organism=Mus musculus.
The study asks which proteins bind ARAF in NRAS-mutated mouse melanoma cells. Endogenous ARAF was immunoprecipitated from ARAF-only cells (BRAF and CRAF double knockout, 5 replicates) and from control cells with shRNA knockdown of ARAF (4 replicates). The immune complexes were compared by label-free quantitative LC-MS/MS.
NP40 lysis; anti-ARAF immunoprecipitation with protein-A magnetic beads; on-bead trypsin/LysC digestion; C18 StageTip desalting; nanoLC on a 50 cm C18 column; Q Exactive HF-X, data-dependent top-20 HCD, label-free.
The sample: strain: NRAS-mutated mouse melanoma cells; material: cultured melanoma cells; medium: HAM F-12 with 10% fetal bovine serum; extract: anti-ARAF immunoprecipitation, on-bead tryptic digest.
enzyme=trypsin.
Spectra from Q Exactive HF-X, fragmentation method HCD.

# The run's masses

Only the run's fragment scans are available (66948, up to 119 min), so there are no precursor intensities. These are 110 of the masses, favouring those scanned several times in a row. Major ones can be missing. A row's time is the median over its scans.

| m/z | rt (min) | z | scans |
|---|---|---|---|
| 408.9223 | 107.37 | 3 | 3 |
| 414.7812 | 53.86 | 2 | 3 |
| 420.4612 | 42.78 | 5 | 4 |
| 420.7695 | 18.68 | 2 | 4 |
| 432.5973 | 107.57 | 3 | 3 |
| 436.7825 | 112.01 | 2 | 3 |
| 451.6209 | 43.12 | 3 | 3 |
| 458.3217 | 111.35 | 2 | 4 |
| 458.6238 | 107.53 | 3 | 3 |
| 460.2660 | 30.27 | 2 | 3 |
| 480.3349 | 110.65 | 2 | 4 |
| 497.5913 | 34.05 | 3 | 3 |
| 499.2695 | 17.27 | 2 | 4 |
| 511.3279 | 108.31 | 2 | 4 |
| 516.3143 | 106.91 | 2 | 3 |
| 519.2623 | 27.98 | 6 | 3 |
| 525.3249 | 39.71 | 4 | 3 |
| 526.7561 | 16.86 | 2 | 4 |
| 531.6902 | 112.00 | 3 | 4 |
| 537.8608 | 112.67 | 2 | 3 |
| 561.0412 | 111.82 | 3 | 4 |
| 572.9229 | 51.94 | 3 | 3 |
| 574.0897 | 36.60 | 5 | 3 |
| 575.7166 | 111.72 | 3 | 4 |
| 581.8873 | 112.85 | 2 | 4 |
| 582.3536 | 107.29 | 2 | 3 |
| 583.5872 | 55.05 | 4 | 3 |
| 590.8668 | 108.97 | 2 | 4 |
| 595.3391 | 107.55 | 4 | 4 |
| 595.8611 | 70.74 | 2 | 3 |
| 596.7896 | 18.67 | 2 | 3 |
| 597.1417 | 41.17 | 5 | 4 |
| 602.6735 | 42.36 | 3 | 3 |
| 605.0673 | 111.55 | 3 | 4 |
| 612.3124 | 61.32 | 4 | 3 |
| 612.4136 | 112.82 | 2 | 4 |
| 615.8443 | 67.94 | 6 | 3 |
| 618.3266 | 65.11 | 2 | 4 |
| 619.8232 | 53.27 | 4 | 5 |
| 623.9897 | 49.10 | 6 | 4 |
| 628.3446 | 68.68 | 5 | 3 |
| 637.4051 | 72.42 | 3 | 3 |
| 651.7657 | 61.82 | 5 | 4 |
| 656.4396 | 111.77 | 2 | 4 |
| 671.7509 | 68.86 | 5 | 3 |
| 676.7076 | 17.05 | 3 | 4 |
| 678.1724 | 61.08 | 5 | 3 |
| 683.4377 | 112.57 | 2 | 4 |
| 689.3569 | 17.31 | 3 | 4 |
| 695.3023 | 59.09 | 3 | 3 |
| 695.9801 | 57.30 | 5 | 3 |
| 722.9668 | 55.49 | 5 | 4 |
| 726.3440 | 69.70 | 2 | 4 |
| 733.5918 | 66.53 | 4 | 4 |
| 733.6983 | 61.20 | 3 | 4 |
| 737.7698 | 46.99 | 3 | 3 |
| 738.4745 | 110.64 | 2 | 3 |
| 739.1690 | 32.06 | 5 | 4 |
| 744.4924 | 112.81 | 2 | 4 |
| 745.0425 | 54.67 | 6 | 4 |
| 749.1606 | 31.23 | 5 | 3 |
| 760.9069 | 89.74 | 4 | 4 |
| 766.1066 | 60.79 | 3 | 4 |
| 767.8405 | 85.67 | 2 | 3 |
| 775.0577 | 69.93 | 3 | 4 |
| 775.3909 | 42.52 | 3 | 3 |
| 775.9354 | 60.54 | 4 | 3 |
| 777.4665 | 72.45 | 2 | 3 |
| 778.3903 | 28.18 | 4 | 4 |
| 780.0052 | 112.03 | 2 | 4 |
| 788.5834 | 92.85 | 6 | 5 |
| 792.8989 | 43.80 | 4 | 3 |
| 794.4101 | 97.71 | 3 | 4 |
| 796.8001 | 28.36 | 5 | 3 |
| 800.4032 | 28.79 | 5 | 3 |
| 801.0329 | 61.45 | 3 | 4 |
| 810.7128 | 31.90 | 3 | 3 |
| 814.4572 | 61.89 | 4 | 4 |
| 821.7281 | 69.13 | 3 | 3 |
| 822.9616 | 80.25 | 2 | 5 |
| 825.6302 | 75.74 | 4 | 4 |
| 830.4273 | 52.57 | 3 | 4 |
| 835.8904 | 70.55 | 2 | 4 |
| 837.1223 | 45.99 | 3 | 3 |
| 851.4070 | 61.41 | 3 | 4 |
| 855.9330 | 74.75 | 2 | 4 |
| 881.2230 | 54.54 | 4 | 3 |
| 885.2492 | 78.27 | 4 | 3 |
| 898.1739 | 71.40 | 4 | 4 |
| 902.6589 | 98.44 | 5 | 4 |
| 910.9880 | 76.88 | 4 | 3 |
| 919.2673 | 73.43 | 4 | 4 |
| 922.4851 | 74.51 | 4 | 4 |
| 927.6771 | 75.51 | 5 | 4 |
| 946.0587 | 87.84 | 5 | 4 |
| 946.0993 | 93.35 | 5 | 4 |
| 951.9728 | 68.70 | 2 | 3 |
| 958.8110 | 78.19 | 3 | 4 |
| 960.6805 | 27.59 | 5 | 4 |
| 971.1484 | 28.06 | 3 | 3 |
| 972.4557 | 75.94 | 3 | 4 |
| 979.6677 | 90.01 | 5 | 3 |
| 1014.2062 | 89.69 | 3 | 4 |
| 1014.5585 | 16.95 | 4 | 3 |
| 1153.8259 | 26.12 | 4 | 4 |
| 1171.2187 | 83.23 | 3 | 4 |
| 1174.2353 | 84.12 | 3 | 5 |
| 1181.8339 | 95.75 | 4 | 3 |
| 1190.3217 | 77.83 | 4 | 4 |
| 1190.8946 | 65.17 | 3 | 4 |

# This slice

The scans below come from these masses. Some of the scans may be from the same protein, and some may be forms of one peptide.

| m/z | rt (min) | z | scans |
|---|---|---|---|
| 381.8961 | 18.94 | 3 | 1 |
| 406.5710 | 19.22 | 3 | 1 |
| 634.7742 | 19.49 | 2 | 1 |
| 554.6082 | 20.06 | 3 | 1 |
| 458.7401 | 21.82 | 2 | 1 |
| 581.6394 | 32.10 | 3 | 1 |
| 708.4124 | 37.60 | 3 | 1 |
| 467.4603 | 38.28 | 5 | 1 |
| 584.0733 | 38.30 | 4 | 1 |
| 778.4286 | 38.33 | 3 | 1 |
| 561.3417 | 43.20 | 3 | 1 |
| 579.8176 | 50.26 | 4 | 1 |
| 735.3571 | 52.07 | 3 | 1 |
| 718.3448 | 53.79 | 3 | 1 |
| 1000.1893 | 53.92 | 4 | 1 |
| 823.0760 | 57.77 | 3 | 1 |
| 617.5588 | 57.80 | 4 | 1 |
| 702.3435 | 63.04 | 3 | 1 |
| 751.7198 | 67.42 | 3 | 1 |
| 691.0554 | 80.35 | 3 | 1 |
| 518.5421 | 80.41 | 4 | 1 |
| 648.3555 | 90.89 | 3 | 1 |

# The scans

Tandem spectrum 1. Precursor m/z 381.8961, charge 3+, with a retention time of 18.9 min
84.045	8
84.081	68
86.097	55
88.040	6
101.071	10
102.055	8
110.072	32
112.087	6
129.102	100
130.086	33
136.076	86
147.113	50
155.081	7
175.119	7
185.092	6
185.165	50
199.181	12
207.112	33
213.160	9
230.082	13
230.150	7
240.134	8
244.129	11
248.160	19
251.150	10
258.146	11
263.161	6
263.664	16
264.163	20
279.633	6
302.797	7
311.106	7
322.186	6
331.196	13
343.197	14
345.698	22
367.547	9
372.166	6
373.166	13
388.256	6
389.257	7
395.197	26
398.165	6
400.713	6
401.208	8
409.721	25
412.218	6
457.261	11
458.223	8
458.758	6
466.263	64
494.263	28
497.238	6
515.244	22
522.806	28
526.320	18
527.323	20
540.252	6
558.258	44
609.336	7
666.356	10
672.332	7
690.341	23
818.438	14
Interpreted peaks: 147.113 (y(1)), 690.341 (y(5)), 818.438 (y(6)), 409.721 (y(6) 2+), 466.263 (y(7) 2+), 522.806 (y(8) 2+), 213.160 (b(2)), 129.102 (y(1)-H2O), 130.086 (y(1)-NH3), 258.146 (y(2)-H2O), 672.332 (y(5)-H2O), 400.713 (y(6)-H2O 2+), 401.208 (y(6)-NH3 2+), 457.261 (y(7)-H2O 2+), 185.165 (a(2)), 84.045 (imm E-H2O), 84.081 (imm K-NH3), 86.097 (imm L/I), 102.055 (imm E), 112.087 (imm R-NH3)
Top candidate: VILKEREEK (0.95)

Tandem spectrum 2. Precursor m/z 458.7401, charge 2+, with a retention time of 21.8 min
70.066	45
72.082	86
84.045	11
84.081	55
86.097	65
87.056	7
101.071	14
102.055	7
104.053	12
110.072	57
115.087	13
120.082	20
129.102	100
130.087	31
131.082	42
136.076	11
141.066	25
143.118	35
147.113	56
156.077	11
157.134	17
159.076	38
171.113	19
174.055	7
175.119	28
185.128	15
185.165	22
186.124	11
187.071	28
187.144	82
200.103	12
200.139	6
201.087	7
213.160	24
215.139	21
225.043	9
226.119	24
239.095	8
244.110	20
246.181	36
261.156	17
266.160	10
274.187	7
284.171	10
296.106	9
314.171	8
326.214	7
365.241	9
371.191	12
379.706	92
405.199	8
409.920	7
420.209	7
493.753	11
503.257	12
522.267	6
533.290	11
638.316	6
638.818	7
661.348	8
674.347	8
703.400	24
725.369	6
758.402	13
Interpreted peaks: 147.113 (y(1)), 420.209 (y(4)), 533.290 (y(5)), 661.348 (y(6)), 758.402 (y(7)), 379.706 (y(7) 2+), 159.076 (b(2)), 129.102 (y(1)-H2O), 130.087 (y(1)-NH3), 371.191 (y(7)-NH3 2+), 141.066 (b(2)-H2O), 131.082 (a(2)), 70.066 (imm P), 84.045 (imm E-H2O), 84.081 (imm K-NH3), 86.097 (imm L/I), 101.071 (imm Q), 102.055 (imm E)
Top candidate: SAPQIEGSK (0.99)

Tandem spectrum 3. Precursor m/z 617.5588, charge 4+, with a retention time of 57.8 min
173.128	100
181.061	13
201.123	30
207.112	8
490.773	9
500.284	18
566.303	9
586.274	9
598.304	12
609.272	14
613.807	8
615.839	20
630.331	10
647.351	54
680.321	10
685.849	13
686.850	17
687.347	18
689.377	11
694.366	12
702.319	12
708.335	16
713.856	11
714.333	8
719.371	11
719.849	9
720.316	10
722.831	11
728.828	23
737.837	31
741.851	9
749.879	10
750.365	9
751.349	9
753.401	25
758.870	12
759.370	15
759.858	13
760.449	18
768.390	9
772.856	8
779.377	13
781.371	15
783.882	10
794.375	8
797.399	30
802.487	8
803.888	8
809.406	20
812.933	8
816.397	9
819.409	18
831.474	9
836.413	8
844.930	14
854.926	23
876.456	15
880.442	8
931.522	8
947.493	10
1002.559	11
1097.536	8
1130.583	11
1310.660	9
Interpreted peaks: 802.487 (y(7)), 931.522 (y(8)), 1002.559 (y(9)), 630.331 (y(11) 2+), 694.366 (y(12) 2+), 758.870 (y(13) 2+), 809.406 (y(14) 2+), 844.930 (y(15) 2+), 880.442 (y(16) 2+), 609.272 (b(5)), 708.335 (b(6)), 779.377 (b(7)), 685.849 (y(12)-NH3 2+), 749.879 (y(13)-H2O 2+), 750.365 (y(13)-NH3 2+), 836.413 (y(15)-NH3 2+), 759.858 (b(14)-H2O 2+), 207.112 (a(2)), 759.370 (y(13) 2+ 13C)
Top candidate: AYKDMVAATEQEQAEEALRSVK (0.90)

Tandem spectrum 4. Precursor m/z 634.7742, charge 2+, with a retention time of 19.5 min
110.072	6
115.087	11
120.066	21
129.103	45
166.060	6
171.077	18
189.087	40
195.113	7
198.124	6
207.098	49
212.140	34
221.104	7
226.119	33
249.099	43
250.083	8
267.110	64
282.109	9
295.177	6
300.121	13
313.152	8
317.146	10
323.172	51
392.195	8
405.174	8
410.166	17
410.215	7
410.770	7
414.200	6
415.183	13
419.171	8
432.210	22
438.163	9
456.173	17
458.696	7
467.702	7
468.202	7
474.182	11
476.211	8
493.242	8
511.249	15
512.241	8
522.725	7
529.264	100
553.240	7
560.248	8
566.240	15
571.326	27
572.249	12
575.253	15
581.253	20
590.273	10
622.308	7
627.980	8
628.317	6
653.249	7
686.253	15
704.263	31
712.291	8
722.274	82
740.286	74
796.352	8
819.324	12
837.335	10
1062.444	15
Interpreted peaks: 120.066 (y(1)), 207.098 (y(2)), 432.210 (y(4)), 529.264 (y(5)), 267.110 (b(2)), 653.249 (b(6)), 740.286 (b(7)), 837.335 (b(8)), 419.171 (b(8) 2+), 467.702 (b(9) 2+), 1062.444 (b(10)), 575.253 (b(11) 2+), 189.087 (y(2)-H2O), 317.146 (y(3)-H2O), 414.200 (y(4)-H2O), 415.183 (y(4)-NH3), 511.249 (y(5)-H2O), 512.241 (y(5)-NH3), 249.099 (b(2)-H2O), 722.274 (b(7)-H2O), 819.324 (b(8)-H2O), 410.166 (b(8)-H2O 2+), 458.696 (b(9)-H2O 2+), 522.725 (b(10)-H2O 2+), 566.240 (b(11)-H2O 2+), 712.291 (a(7)), 195.113 (int(PP)), 198.124 (int(PQ-CO)), 226.119 (int(PQ)), 282.109 (int(PDS-H2O)), 300.121 (int(PDS)), 313.152 (int(PQS)), 323.172 (int(PPQ)), 474.182 (int(PDSSS)), 110.072 (imm H), 468.202 (b(9) 2+ 13C)
Top candidate: EHPDSSSPPQST (0.99)

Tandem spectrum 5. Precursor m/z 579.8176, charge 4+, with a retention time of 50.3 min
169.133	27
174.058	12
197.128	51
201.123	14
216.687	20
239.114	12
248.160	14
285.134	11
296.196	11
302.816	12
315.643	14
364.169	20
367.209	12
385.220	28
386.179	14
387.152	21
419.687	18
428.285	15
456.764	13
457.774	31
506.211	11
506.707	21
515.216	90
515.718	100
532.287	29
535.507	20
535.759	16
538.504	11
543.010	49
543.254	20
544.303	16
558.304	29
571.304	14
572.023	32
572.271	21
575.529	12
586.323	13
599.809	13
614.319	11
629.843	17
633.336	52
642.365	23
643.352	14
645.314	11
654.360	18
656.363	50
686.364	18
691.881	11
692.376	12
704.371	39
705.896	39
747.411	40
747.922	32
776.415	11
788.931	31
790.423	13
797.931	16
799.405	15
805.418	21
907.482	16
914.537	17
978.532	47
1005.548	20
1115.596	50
Interpreted peaks: 248.160 (y(2)), 385.220 (y(3)), 532.287 (y(4)), 633.336 (y(5)), 704.371 (y(6)), 805.418 (y(7)), 978.532 (b(9)), 1115.596 (b(10)), 558.304 (b(10) 2+), 656.363 (b(12) 2+), 705.896 (b(13) 2+), 367.209 (y(3)-H2O), 686.364 (y(6)-H2O), 747.411 (b(14)-H2O 2+), 797.931 (b(15)-H2O 2+), 197.128 (a(2)), 296.196 (int(PVV)), 386.179 (int(TFH))
Top candidate: (pyro)-QITNTRPLAHPVVTTATFHTK (0.99)

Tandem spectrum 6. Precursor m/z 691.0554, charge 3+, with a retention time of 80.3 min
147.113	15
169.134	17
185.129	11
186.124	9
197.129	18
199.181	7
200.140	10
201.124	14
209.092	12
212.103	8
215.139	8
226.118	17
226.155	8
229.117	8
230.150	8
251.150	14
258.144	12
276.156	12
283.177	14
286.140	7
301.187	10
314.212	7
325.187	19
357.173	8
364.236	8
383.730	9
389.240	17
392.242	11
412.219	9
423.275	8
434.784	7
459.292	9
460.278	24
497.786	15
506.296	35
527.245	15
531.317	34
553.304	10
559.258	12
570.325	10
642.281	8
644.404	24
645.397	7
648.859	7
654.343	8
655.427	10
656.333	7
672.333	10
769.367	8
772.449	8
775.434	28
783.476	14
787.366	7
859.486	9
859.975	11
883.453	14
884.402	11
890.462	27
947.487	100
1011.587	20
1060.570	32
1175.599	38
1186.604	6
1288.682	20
Interpreted peaks: 147.113 (y(1)), 276.156 (y(2)), 389.240 (y(3)), 460.278 (y(4)), 531.317 (y(5)), 644.404 (y(6)), 775.434 (y(7)), 890.462 (y(8)), 947.487 (y(9)), 1060.570 (y(10)), 1175.599 (y(11)), 1288.682 (y(12)), 230.150 (b(2)), 459.292 (b(4)), 783.476 (b(7)), 392.242 (b(7) 2+), 1011.587 (b(9)), 506.296 (b(9) 2+), 648.859 (b(12) 2+), 258.144 (y(2)-H2O), 383.730 (b(7)-NH3 2+), 497.786 (b(9)-NH3 2+), 169.134 (int(PV-CO)), 185.129 (int(LA)), 197.129 (int(PV)), 201.124 (int(LD-CO)), 229.117 (int(LD)), 286.140 (int(DLG)), 325.187 (int(PVQ))
Top candidate: KTKTPVQLDLGDMLAALEK (0.99)

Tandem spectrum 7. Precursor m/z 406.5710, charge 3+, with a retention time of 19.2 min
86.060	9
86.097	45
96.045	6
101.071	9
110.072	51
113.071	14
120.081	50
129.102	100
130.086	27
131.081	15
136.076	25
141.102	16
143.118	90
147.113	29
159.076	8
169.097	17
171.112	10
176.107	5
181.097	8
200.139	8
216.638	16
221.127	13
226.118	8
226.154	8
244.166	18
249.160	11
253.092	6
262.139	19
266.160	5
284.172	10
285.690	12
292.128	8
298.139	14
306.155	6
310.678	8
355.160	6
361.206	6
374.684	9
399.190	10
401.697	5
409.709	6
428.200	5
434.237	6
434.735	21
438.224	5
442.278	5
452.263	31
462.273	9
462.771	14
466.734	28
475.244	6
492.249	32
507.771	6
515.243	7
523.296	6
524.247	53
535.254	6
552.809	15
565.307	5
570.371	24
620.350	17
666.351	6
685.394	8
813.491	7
Interpreted peaks: 147.113 (y(1)), 570.371 (y(5)), 285.690 (y(5) 2+), 685.394 (y(6)), 813.491 (y(7)), 552.809 (y(9) 2+), 129.102 (y(1)-H2O), 130.086 (y(1)-NH3), 200.139 (y(2)-H2O), 462.273 (y(8)-H2O 2+), 462.771 (y(8)-NH3 2+), 249.160 (a(2)), 535.254 (int(YQKD)), 86.097 (imm L/I), 101.071 (imm Q), 136.076 (imm Y)
Top candidate: IYQKDPVRAK (0.99)

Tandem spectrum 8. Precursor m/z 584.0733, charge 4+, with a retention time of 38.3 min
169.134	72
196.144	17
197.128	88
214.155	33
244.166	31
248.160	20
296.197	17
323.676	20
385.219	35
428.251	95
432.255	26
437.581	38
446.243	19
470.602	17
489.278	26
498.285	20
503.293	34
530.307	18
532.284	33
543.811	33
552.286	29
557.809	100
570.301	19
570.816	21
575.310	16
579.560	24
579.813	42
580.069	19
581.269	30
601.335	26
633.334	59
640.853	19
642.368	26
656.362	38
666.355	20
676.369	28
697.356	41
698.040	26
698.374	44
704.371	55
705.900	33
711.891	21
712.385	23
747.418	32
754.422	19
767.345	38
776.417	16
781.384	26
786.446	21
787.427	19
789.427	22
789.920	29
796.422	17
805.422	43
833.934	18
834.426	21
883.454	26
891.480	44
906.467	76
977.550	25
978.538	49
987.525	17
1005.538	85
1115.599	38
Relative to scan 5, this peptide measures about 17.02 Da heavier. Shared peaks include that scan's y(2), y(3), y(4), y(5), y(6) and y(7).
Interpreted peaks: 248.160 (y(2)), 385.219 (y(3)), 532.284 (y(4)), 633.334 (y(5)), 704.371 (y(6)), 805.422 (y(7)), 906.467 (y(8)), 1005.538 (y(9)), 601.335 (y(11) 2+), 698.040 (y(19) 3+), 498.285 (b(9) 2+), 987.525 (y(9)-H2O), 697.356 (b(6)-NH3), 977.550 (b(9)-H2O), 978.538 (b(9)-NH3), 489.278 (b(9)-H2O 2+), 1115.599 (b(10)-NH3), 557.809 (b(10)-H2O 2+), 656.362 (b(12)-NH3 2+), 705.900 (b(13)-NH3 2+), 214.155 (a(2)), 579.813 (precursor-NH3 4+), 169.134 (int(PV-CO)), 197.128 (int(PV)), 296.197 (int(PVV)), 698.374 (y(19) 3+ 13C)
Top candidate: QITNTRPLAHPVVTTATFHTK (0.99)

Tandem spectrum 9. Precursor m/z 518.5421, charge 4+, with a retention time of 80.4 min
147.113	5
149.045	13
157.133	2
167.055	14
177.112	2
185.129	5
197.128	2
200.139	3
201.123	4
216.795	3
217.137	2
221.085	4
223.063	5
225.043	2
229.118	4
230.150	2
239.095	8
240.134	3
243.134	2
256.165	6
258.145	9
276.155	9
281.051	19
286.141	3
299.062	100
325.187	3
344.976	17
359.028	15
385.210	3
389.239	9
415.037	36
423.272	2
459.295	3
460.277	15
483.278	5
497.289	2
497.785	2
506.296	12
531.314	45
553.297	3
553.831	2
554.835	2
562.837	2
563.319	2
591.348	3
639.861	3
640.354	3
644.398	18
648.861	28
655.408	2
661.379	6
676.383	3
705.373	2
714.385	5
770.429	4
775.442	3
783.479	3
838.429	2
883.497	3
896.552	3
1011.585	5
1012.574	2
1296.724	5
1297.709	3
Same neutral mass as scan 6, at another charge and at about the same time. Shared peaks include scan 6's b(12) 2+, y(1), y(2), y(3), y(4), y(5), y(6) and y(7).
Interpreted peaks: 147.113 (y(1)), 276.155 (y(2)), 389.239 (y(3)), 460.277 (y(4)), 531.314 (y(5)), 644.398 (y(6)), 775.442 (y(7)), 230.150 (b(2)), 459.295 (b(4)), 655.408 (b(6)), 783.479 (b(7)), 896.552 (b(8)), 1011.585 (b(9)), 506.296 (b(9) 2+), 562.837 (b(10) 2+), 591.348 (b(11) 2+), 1296.724 (b(12)), 648.861 (b(12) 2+), 714.385 (b(13) 2+), 258.145 (y(2)-H2O), 497.289 (b(9)-H2O 2+), 497.785 (b(9)-NH3 2+), 553.831 (b(10)-H2O 2+), 639.861 (b(12)-H2O 2+), 640.354 (b(12)-NH3 2+), 705.373 (b(13)-H2O 2+), 256.165 (int(LAA)), 286.141 (int(DLG)), 325.187 (int(PVQ)), 385.210 (int(AALE)), 553.297 (int(PVQLD))
Top candidate: KTKTPVQLDLGDMLAALEK (0.99)

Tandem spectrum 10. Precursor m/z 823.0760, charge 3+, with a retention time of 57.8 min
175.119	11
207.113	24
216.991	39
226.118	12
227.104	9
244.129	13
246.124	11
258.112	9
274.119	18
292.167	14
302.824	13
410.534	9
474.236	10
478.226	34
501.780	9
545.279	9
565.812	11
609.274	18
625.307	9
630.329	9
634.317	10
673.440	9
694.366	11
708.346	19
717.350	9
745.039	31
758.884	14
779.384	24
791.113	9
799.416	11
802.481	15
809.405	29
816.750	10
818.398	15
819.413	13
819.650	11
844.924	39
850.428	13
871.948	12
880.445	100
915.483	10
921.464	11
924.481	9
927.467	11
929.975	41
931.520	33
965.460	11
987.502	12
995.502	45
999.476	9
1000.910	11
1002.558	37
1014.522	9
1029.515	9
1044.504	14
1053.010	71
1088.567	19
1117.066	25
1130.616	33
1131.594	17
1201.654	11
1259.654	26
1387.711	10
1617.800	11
Same neutral mass as scan 3, in a different charge state and at about the same time. Recurring here: that scan's y(8), y(9), y(11) 2+, y(12) 2+, y(13) 2+, y(14) 2+, y(15) 2+ and y(16) 2+.
Interpreted peaks: 673.440 (y(6)), 802.481 (y(7)), 931.520 (y(8)), 1002.558 (y(9)), 501.780 (y(9) 2+), 1130.616 (y(10)), 565.812 (y(10) 2+), 1259.654 (y(11)), 630.329 (y(11) 2+), 1387.711 (y(12)), 694.366 (y(12) 2+), 758.884 (y(13) 2+), 1617.800 (y(14)), 809.405 (y(14) 2+), 844.924 (y(15) 2+), 880.445 (y(16) 2+), 929.975 (y(17) 2+), 995.502 (y(18) 2+), 1053.010 (y(19) 2+), 1117.066 (y(20) 2+), 745.039 (y(20) 3+), 478.226 (b(4)), 609.274 (b(5)), 708.346 (b(6)), 779.384 (b(7)), 850.428 (b(8)), 871.948 (y(16)-NH3 2+), 921.464 (y(17)-NH3 2+), 1044.504 (y(19)-NH3 2+), 207.113 (a(2)), 244.129 (int(KD)), 292.167 (int(YK)), 474.236 (int(KDMV))
Top candidate: AYKDMVAATEQEQAEEALRSVK (0.99)

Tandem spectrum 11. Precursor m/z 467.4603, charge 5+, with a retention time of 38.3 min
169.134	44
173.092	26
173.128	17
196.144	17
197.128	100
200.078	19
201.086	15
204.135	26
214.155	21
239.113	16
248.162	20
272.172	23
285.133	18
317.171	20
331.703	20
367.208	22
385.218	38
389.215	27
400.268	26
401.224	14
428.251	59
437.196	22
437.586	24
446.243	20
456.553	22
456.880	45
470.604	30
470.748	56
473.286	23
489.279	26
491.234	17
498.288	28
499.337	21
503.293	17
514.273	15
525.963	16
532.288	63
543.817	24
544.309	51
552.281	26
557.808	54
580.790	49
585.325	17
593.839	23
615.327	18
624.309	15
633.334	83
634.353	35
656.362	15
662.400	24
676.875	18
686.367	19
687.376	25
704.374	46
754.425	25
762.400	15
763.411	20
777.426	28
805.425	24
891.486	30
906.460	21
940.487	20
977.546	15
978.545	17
Same neutral mass as scan 8, at another charge and at about the same time. Shared peaks include that scan's b(9) 2+, y(2), y(3), y(4), y(5), y(6), y(7) and y(8).
Interpreted peaks: 248.162 (y(2)), 385.218 (y(3)), 532.288 (y(4)), 633.334 (y(5)), 317.171 (y(5) 2+), 704.374 (y(6)), 805.425 (y(7)), 906.460 (y(8)), 401.224 (y(11) 3+), 498.288 (b(9) 2+), 367.208 (y(3)-H2O), 514.273 (y(4)-H2O), 615.327 (y(5)-H2O), 686.367 (y(6)-H2O), 977.546 (b(9)-H2O), 978.545 (b(9)-NH3), 489.279 (b(9)-H2O 2+), 557.808 (b(10)-H2O 2+), 656.362 (b(12)-NH3 2+), 214.155 (a(2))
Top candidate: QITNTRPLAHPVVTTATFHTK (0.90)
Probable second peptide in the scan: NQGYYDYVKPR (3+), giving 272.172 (y(2)), 400.268 (y(3)), 499.337 (y(4)), 662.400 (y(5)), 777.426 (y(6)), 940.487 (y(7))

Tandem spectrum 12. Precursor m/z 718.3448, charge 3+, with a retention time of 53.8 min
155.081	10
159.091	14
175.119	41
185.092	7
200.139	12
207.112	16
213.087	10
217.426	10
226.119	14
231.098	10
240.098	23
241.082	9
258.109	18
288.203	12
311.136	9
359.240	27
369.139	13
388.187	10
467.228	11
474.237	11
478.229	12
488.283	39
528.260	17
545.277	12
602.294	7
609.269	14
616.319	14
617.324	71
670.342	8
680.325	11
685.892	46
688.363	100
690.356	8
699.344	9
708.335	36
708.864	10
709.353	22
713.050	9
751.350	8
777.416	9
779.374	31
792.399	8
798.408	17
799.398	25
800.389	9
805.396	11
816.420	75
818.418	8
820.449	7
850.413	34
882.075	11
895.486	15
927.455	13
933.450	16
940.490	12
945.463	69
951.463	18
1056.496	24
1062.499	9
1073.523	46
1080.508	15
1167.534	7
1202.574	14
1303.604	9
Compared with scan 3, the neutral mass is about 314.19 Da lighter. The peaks in common include scan 3's b(5), b(6) and b(7). Moved by the same mass: that scan's y(7) to 488.283 (y(4) here), y(8) to 617.324 (y(5) here), y(9) to 688.363 (y(6) here).
Interpreted peaks: 175.119 (y(1)), 288.203 (y(2)), 359.240 (y(3)), 488.283 (y(4)), 617.324 (y(5)), 688.363 (y(6)), 816.420 (y(7)), 945.463 (y(8)), 1073.523 (y(9)), 1202.574 (y(10)), 1303.604 (y(11)), 478.229 (b(4)), 609.269 (b(5)), 708.335 (b(6)), 779.374 (b(7)), 850.413 (b(8)), 951.463 (b(9)), 1080.508 (b(10)), 798.408 (y(7)-H2O), 799.398 (y(7)-NH3), 927.455 (y(8)-H2O), 1056.496 (y(9)-NH3), 528.260 (y(9)-H2O 2+), 933.450 (b(9)-H2O), 467.228 (b(9)-H2O 2+), 1062.499 (b(10)-H2O), 207.112 (a(2)), 213.087 (int(TE-H2O)), 231.098 (int(TE)), 240.098 (int(EQ-H2O)), 258.109 (int(EQ)), 474.237 (int(KDMV))
Top candidate: AYKDMVAATEQEQAEEALR (0.99)

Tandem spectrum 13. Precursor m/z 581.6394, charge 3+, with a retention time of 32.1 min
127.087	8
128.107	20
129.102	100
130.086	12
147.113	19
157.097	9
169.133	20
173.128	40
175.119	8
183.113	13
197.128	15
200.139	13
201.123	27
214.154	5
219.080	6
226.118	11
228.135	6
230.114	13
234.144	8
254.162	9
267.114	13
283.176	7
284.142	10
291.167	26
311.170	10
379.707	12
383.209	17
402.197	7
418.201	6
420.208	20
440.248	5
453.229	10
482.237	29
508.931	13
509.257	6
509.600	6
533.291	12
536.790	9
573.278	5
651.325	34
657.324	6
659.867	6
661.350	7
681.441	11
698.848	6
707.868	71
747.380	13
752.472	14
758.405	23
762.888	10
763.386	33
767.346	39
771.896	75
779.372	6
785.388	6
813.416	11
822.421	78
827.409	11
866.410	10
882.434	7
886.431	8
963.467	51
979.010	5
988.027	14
Relative to scan 2, the neutral mass is about 826.43 Da heavier. Shared peaks include that scan's y(1), y(4), y(5), y(6), y(7) and y(7) 2+.
Interpreted peaks: 147.113 (y(1)), 234.144 (y(2)), 291.167 (y(3)), 420.208 (y(4)), 533.291 (y(5)), 661.350 (y(6)), 758.405 (y(7)), 379.707 (y(7) 2+), 536.790 (y(10) 2+), 651.325 (y(12) 2+), 707.868 (y(13) 2+), 771.896 (y(14) 2+), 822.421 (y(15) 2+), 201.123 (b(2)), 129.102 (y(1)-H2O), 130.086 (y(1)-NH3), 402.197 (y(4)-H2O), 762.888 (y(14)-H2O 2+), 763.386 (y(14)-NH3 2+), 813.416 (y(15)-H2O 2+), 183.113 (b(2)-H2O), 311.170 (b(3)-H2O), 173.128 (a(2)), 200.139 (int(IN-CO)), 226.118 (int(PQ)), 228.135 (int(IN)), 230.114 (int(TQ))
Top candidate: VTQINDRSAPQIEGSK (0.99)

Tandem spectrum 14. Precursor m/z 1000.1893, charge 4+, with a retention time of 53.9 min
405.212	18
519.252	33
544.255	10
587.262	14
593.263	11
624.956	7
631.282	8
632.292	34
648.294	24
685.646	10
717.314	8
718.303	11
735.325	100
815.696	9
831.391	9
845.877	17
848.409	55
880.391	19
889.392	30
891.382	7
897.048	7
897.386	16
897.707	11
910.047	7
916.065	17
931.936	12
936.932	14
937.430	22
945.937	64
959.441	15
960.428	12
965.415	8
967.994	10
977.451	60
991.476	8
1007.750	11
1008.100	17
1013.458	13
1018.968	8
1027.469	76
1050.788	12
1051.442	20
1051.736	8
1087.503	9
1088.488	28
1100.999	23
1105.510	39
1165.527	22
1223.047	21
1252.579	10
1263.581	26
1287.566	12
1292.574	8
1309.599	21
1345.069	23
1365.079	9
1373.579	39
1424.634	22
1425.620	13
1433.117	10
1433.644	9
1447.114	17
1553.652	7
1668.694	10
Interpreted peaks: 405.212 (y(4)), 519.252 (y(5)), 648.294 (y(6)), 735.325 (y(7)), 848.409 (y(8)), 977.451 (y(9)), 1105.510 (y(10)), 1252.579 (y(11)), 1309.599 (y(12)), 1424.634 (y(13)), 1553.652 (y(14)), 1668.694 (y(15)), 1263.581 (b(11)), 632.292 (b(11) 2+), 845.877 (b(15) 2+), 889.392 (b(16) 2+), 593.263 (b(16) 3+), 945.937 (b(17) 2+), 1027.469 (b(18) 2+), 1100.999 (b(19) 2+), 1165.527 (b(20) 2+), 1223.047 (b(21) 2+), 815.696 (b(21) 3+), 1287.566 (b(22) 2+), 1345.069 (b(23) 2+), 897.048 (b(23) 3+), 1373.579 (b(24) 2+), 916.065 (b(24) 3+), 1447.114 (b(25) 2+), 1050.788 (b(27) 3+), 1088.488 (b(28) 3+), 717.314 (y(7)-H2O), 718.303 (y(7)-NH3), 831.391 (y(8)-NH3), 959.441 (y(9)-H2O), 960.428 (y(9)-NH3), 1087.503 (y(10)-H2O), 544.255 (y(10)-H2O 2+), 1292.574 (y(12)-NH3), 880.391 (b(16)-H2O 2+), 936.932 (b(17)-H2O 2+), 937.430 (b(17)-NH3 2+), 1018.968 (b(18)-NH3 2+), 1365.079 (b(24)-NH3 2+), 897.386 (b(23) 3+ 13C)
Top candidate: HLNSTQSHRSDPNSESLYFEDEDGFQELSENGNSK (0.99)

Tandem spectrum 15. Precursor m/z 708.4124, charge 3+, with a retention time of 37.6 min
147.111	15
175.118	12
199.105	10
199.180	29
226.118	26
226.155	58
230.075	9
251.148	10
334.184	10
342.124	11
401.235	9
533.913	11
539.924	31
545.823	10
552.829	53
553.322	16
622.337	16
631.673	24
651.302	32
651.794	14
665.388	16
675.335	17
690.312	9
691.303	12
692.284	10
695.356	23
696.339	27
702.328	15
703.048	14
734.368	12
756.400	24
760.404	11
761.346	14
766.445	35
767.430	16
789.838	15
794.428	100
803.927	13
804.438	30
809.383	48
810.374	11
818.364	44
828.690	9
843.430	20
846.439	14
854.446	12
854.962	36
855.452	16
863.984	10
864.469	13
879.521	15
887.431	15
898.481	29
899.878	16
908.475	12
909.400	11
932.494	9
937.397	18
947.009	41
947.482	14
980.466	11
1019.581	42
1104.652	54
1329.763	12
Interpreted peaks: 147.111 (y(1)), 766.445 (y(6)), 1104.652 (y(9)), 552.829 (y(9) 2+), 695.356 (b(7)), 794.428 (b(8)), 1019.581 (b(10)), 863.984 (b(16) 2+)
Top candidate: NGNRGPVVPKPQLLQQHIK (0.90)

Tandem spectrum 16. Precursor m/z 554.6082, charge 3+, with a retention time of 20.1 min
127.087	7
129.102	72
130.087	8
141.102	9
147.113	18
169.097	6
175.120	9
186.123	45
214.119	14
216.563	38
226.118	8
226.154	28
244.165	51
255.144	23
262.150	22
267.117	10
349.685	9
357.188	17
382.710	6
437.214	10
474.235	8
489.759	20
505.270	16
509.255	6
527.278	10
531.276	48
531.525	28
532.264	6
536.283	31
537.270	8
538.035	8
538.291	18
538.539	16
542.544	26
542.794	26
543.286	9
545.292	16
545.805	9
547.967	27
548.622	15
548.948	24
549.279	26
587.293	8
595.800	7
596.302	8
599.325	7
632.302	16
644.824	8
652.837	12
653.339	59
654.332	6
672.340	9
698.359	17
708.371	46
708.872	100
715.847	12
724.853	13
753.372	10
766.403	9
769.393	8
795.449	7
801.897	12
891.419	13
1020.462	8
Interpreted peaks: 175.120 (y(1)), 262.150 (y(2)), 474.235 (y(4)), 632.302 (y(6)), 891.419 (y(9)), 1020.462 (y(10)), 724.853 (y(14) 2+), 214.119 (b(2)), 715.847 (y(14)-H2O 2+), 186.123 (a(2))
Top candidate: NVATQKETSATGPDSR (0.90)

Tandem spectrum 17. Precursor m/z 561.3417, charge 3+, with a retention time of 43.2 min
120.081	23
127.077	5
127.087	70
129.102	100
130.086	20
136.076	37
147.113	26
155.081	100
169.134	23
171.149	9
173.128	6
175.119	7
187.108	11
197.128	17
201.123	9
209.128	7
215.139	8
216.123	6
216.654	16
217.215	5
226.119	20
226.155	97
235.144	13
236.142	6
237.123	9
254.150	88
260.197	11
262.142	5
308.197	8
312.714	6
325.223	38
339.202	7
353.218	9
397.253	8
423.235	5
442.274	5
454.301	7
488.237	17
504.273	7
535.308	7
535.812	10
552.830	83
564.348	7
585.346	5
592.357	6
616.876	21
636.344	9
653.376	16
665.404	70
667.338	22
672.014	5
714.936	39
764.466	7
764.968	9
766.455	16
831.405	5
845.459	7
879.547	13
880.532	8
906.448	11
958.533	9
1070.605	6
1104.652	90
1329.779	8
Compared with scan 15, the neutral mass is about 441.21 Da lighter. Recurring here: that scan's y(1), y(6), y(9) and y(9) 2+. Moved by the same mass: that scan's b(7) to 254.150 (b(3) here), b(8) to 353.218 (b(4) here).
Interpreted peaks: 147.113 (y(1)), 260.197 (y(2)), 397.253 (y(3)), 653.376 (y(5)), 766.455 (y(6)), 879.547 (y(7)), 1104.652 (y(9)), 552.830 (y(9) 2+), 616.876 (y(10) 2+), 665.404 (y(11) 2+), 714.936 (y(12) 2+), 764.466 (y(13) 2+), 155.081 (b(2)), 254.150 (b(3)), 353.218 (b(4)), 129.102 (y(1)-H2O), 130.086 (y(1)-NH3), 636.344 (y(5)-NH3), 236.142 (b(3)-H2O), 127.087 (a(2)), 226.155 (a(3)), 325.223 (a(4)), 169.134 (int(PV-CO)), 197.128 (int(PV)), 226.119 (int(PQ)), 339.202 (int(PQL)), 564.348 (int(PKPQL)), 764.968 (y(13) 2+ 13C)
Top candidate: GPVVPKPQLLQQHIK (0.99)

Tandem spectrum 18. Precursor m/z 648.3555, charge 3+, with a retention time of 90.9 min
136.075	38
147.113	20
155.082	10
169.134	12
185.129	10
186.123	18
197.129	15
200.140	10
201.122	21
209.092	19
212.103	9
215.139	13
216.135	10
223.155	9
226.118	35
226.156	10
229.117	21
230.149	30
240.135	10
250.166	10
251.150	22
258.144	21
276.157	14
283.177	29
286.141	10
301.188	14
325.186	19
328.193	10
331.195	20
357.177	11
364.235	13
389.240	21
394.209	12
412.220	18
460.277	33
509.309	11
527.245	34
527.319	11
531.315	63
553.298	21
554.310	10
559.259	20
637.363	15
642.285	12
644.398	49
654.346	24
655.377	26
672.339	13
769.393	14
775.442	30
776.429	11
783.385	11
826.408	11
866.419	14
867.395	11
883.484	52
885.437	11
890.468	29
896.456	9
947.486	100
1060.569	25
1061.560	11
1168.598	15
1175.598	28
Compared with scan 9, this peptide measures about 128.09 Da lighter. Shared peaks include scan 9's y(1), y(2), y(3), y(4), y(5), y(6) and y(7). Moved by the same mass: scan 9's b(4) to 331.195 (b(3) here), b(6) to 527.319 (b(5) here), b(7) to 655.377 (b(6) here), b(9) to 883.484 (b(8) here).
Interpreted peaks: 147.113 (y(1)), 276.157 (y(2)), 389.240 (y(3)), 460.277 (y(4)), 531.315 (y(5)), 644.398 (y(6)), 775.442 (y(7)), 890.468 (y(8)), 947.486 (y(9)), 1060.569 (y(10)), 1175.598 (y(11)), 230.149 (b(2)), 331.195 (b(3)), 527.319 (b(5)), 655.377 (b(6)), 328.193 (b(6) 2+), 883.484 (b(8)), 258.144 (y(2)-H2O), 509.309 (b(5)-H2O), 637.363 (b(6)-H2O), 769.393 (b(15)-NH3 2+), 169.134 (int(PV-CO)), 185.129 (int(LA)), 197.129 (int(PV)), 201.122 (int(LD-CO)), 229.117 (int(LD)), 286.141 (int(DLG)), 325.186 (int(PVQ)), 357.177 (int(QLD)), 553.298 (int(PVQLD))
Top candidate: TKTPVQLDLGDMLAALEK (0.99)

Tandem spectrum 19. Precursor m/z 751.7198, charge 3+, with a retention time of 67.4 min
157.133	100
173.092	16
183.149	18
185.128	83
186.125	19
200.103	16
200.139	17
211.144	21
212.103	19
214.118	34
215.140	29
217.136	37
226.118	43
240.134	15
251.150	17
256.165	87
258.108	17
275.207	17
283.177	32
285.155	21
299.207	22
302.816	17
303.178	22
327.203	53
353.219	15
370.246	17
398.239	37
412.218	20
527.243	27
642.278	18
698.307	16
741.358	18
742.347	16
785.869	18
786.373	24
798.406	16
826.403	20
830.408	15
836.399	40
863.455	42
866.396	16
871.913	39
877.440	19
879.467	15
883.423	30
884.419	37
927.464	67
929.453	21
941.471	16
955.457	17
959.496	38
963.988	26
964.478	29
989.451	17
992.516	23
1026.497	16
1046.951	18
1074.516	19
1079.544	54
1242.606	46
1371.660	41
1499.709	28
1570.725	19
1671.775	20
Interpreted peaks: 275.207 (y(2)), 863.455 (y(7)), 992.516 (y(8)), 1079.544 (y(9)), 1242.606 (y(10)), 1371.660 (y(11)), 1499.709 (y(12)), 1570.725 (y(13)), 785.869 (y(13) 2+), 1671.775 (y(14)), 836.399 (y(14) 2+), 871.913 (y(15) 2+), 963.988 (y(17) 2+), 185.128 (b(2)), 256.165 (b(3)), 327.203 (b(4)), 398.239 (b(5)), 741.358 (y(12)-H2O 2+), 955.457 (y(17)-NH3 2+), 1026.497 (y(19)-NH3 2+), 157.133 (a(2)), 299.207 (a(4)), 370.246 (a(5)), 173.092 (int(AT)), 200.103 (int(AQ)), 214.118 (int(AAA)), 258.108 (int(QE)), 786.373 (y(13) 2+ 13C)
Top candidate: ALAAALATAQEYSEISMEQKK (0.99)

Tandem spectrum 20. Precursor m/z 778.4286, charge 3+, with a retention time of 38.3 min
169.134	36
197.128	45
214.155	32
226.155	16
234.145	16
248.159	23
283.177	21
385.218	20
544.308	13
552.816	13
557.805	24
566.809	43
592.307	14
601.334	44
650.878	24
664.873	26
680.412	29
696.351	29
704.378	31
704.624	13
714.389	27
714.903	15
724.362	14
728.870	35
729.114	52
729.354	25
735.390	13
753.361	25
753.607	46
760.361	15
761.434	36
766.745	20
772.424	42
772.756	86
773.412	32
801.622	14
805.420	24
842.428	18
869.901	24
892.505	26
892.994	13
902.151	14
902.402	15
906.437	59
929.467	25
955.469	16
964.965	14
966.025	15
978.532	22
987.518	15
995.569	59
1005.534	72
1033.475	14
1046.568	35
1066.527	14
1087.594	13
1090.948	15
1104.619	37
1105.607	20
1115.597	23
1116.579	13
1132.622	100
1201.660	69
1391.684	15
Same neutral mass as scan 8, in a different charge state and at about the same time. Recurring here: scan 8's y(2), y(3), y(6), y(7), y(9) and y(11) 2+.
Interpreted peaks: 248.159 (y(2)), 385.218 (y(3)), 704.378 (y(6)), 805.420 (y(7)), 1005.534 (y(9)), 1104.619 (y(10)), 1201.660 (y(11)), 601.334 (y(11) 2+), 1046.568 (y(19) 2+), 714.389 (b(6)), 995.569 (b(9)), 1132.622 (b(10)), 566.809 (b(10) 2+), 664.873 (b(12) 2+), 987.518 (y(9)-H2O), 1087.594 (y(10)-NH3), 978.532 (b(9)-NH3), 1115.597 (b(10)-NH3), 557.805 (b(10)-H2O 2+), 892.505 (b(17)-H2O 2+), 892.994 (b(17)-NH3 2+), 966.025 (b(18)-H2O 2+), 214.155 (a(2)), 772.424 (precursor-H2O 3+), 772.756 (precursor-NH3 3+), 169.134 (int(PV-CO)), 197.128 (int(PV))
Top candidate: QITNTRPLAHPVVTTATFHTK (0.99)

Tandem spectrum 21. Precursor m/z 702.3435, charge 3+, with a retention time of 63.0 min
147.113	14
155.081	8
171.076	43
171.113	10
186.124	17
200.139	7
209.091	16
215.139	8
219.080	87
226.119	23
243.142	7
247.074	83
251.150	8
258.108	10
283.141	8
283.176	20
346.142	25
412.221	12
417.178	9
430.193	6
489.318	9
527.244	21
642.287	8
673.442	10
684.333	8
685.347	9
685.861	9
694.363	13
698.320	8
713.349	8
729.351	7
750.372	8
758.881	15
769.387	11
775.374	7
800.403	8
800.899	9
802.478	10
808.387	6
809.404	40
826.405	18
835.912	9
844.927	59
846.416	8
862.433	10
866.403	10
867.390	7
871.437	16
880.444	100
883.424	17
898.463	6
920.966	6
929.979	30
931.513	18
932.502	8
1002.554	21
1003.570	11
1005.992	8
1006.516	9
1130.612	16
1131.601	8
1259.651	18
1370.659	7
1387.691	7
Against scan 3, this peptide measures about 362.20 Da lighter. Shared peaks include that scan's y(7), y(8), y(9), y(12) 2+, y(13) 2+, y(14) 2+, y(15) 2+ and y(16) 2+. Shifted by that mass: scan 3's b(5) to 247.074 (b(2) here), b(6) to 346.142 (b(3) here), b(7) to 417.178 (b(4) here).
Interpreted peaks: 147.113 (y(1)), 489.318 (y(4)), 673.442 (y(6)), 802.478 (y(7)), 931.513 (y(8)), 1002.554 (y(9)), 1130.612 (y(10)), 1259.651 (y(11)), 694.363 (y(12) 2+), 758.881 (y(13) 2+), 809.404 (y(14) 2+), 844.927 (y(15) 2+), 880.444 (y(16) 2+), 929.979 (y(17) 2+), 247.074 (b(2)), 346.142 (b(3)), 417.178 (b(4)), 685.347 (y(12)-H2O 2+), 750.372 (y(13)-NH3 2+), 800.403 (y(14)-H2O 2+), 800.899 (y(14)-NH3 2+), 835.912 (y(15)-H2O 2+), 871.437 (y(16)-H2O 2+), 920.966 (y(17)-H2O 2+), 219.080 (a(2)), 171.113 (int(VA)), 258.108 (int(EQ)), 430.193 (int(ATEQ))
Top candidate: DMVAATEQEQAEEALRSVK (0.99)

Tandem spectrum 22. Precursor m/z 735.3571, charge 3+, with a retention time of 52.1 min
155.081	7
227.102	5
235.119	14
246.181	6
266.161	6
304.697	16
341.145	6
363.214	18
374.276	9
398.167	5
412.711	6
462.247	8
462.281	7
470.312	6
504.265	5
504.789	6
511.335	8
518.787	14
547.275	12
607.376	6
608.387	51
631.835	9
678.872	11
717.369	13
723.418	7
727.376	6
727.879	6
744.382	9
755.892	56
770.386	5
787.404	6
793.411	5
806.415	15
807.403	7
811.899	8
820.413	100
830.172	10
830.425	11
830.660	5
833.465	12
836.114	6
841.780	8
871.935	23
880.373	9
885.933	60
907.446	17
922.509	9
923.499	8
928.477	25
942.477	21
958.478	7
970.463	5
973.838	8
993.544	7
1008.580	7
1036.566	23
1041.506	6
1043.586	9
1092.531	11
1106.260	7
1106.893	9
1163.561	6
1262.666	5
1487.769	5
Interpreted peaks: 820.413 (y(7)), 907.446 (y(8)), 1092.531 (y(10)), 1163.561 (y(11)), 770.386 (b(7)), 970.463 (b(9)), 1041.506 (b(10))
Top candidate: TPGSWLQAEAAGQSSDDIKSR (0.90)

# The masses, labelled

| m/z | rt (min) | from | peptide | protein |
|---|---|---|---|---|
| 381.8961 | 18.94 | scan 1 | VILKEREEK | Secisbp2l |
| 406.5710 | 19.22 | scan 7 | IYQKDPVRAK | Secisbp2l |
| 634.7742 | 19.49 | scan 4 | EHPDSSSPPQST | Secisbp2l |
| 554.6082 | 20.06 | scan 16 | NVATQKETSATGPDSR | Secisbp2l |
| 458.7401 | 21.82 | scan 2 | SAPQIEGSK | Wipf3 |
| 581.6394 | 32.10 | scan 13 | VTQINDRSAPQIEGSK | Wipf3 |
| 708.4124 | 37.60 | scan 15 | NGNRGPVVPKPQLLQQHIK | Secisbp2l |
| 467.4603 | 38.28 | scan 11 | QITNTRPLAHPVVTTATFHTK | Secisbp2l |
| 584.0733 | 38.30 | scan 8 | QITNTRPLAHPVVTTATFHTK | Secisbp2l |
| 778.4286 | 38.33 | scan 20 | QITNTRPLAHPVVTTATFHTK | Secisbp2l |
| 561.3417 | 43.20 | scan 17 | GPVVPKPQLLQQHIK | Secisbp2l |
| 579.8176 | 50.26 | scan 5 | (pyro)-QITNTRPLAHPVVTTATFHTK | Secisbp2l |
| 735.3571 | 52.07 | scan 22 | TPGSWLQAEAAGQSSDDIKSR | Wipf3 |
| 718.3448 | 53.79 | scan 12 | AYKDMVAATEQEQAEEALR | Secisbp2l |
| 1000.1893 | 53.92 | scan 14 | HLNSTQSHRSDPNSESLYFEDEDGFQELSENGNSK | Secisbp2l |
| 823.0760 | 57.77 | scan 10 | AYKDMVAATEQEQAEEALRSVK | Secisbp2l |
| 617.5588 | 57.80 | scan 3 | AYKDMVAATEQEQAEEALRSVK | Secisbp2l |
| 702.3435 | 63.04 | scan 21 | DMVAATEQEQAEEALRSVK | Secisbp2l |
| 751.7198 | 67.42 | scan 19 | ALAAALATAQEYSEISMEQKK | a variant or close relative of Secisbp2l |
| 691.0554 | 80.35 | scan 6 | KTKTPVQLDLGDMLAALEK | Secisbp2l |
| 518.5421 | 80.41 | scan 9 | KTKTPVQLDLGDMLAALEK | Secisbp2l |
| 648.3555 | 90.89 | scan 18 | TKTPVQLDLGDMLAALEK | Secisbp2l |

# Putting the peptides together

- Scans 1, 3, 4, 5, 6, 7, 8, 9, 10, 11, 12, 14, 15, 16, 17, 18, 19, 20 and 21: 14 peptides of Selenocysteine insertion sequence-binding protein 2-like (Secisbp2l, Q6A098) or of its close relatives.
- Scans 2, 13 and 22: 3 peptides of WAS/WASL-interacting protein family member 3 (Wipf3, P0C7L0). These scans cover residues 73-88 and 453-473 of its 485 residues.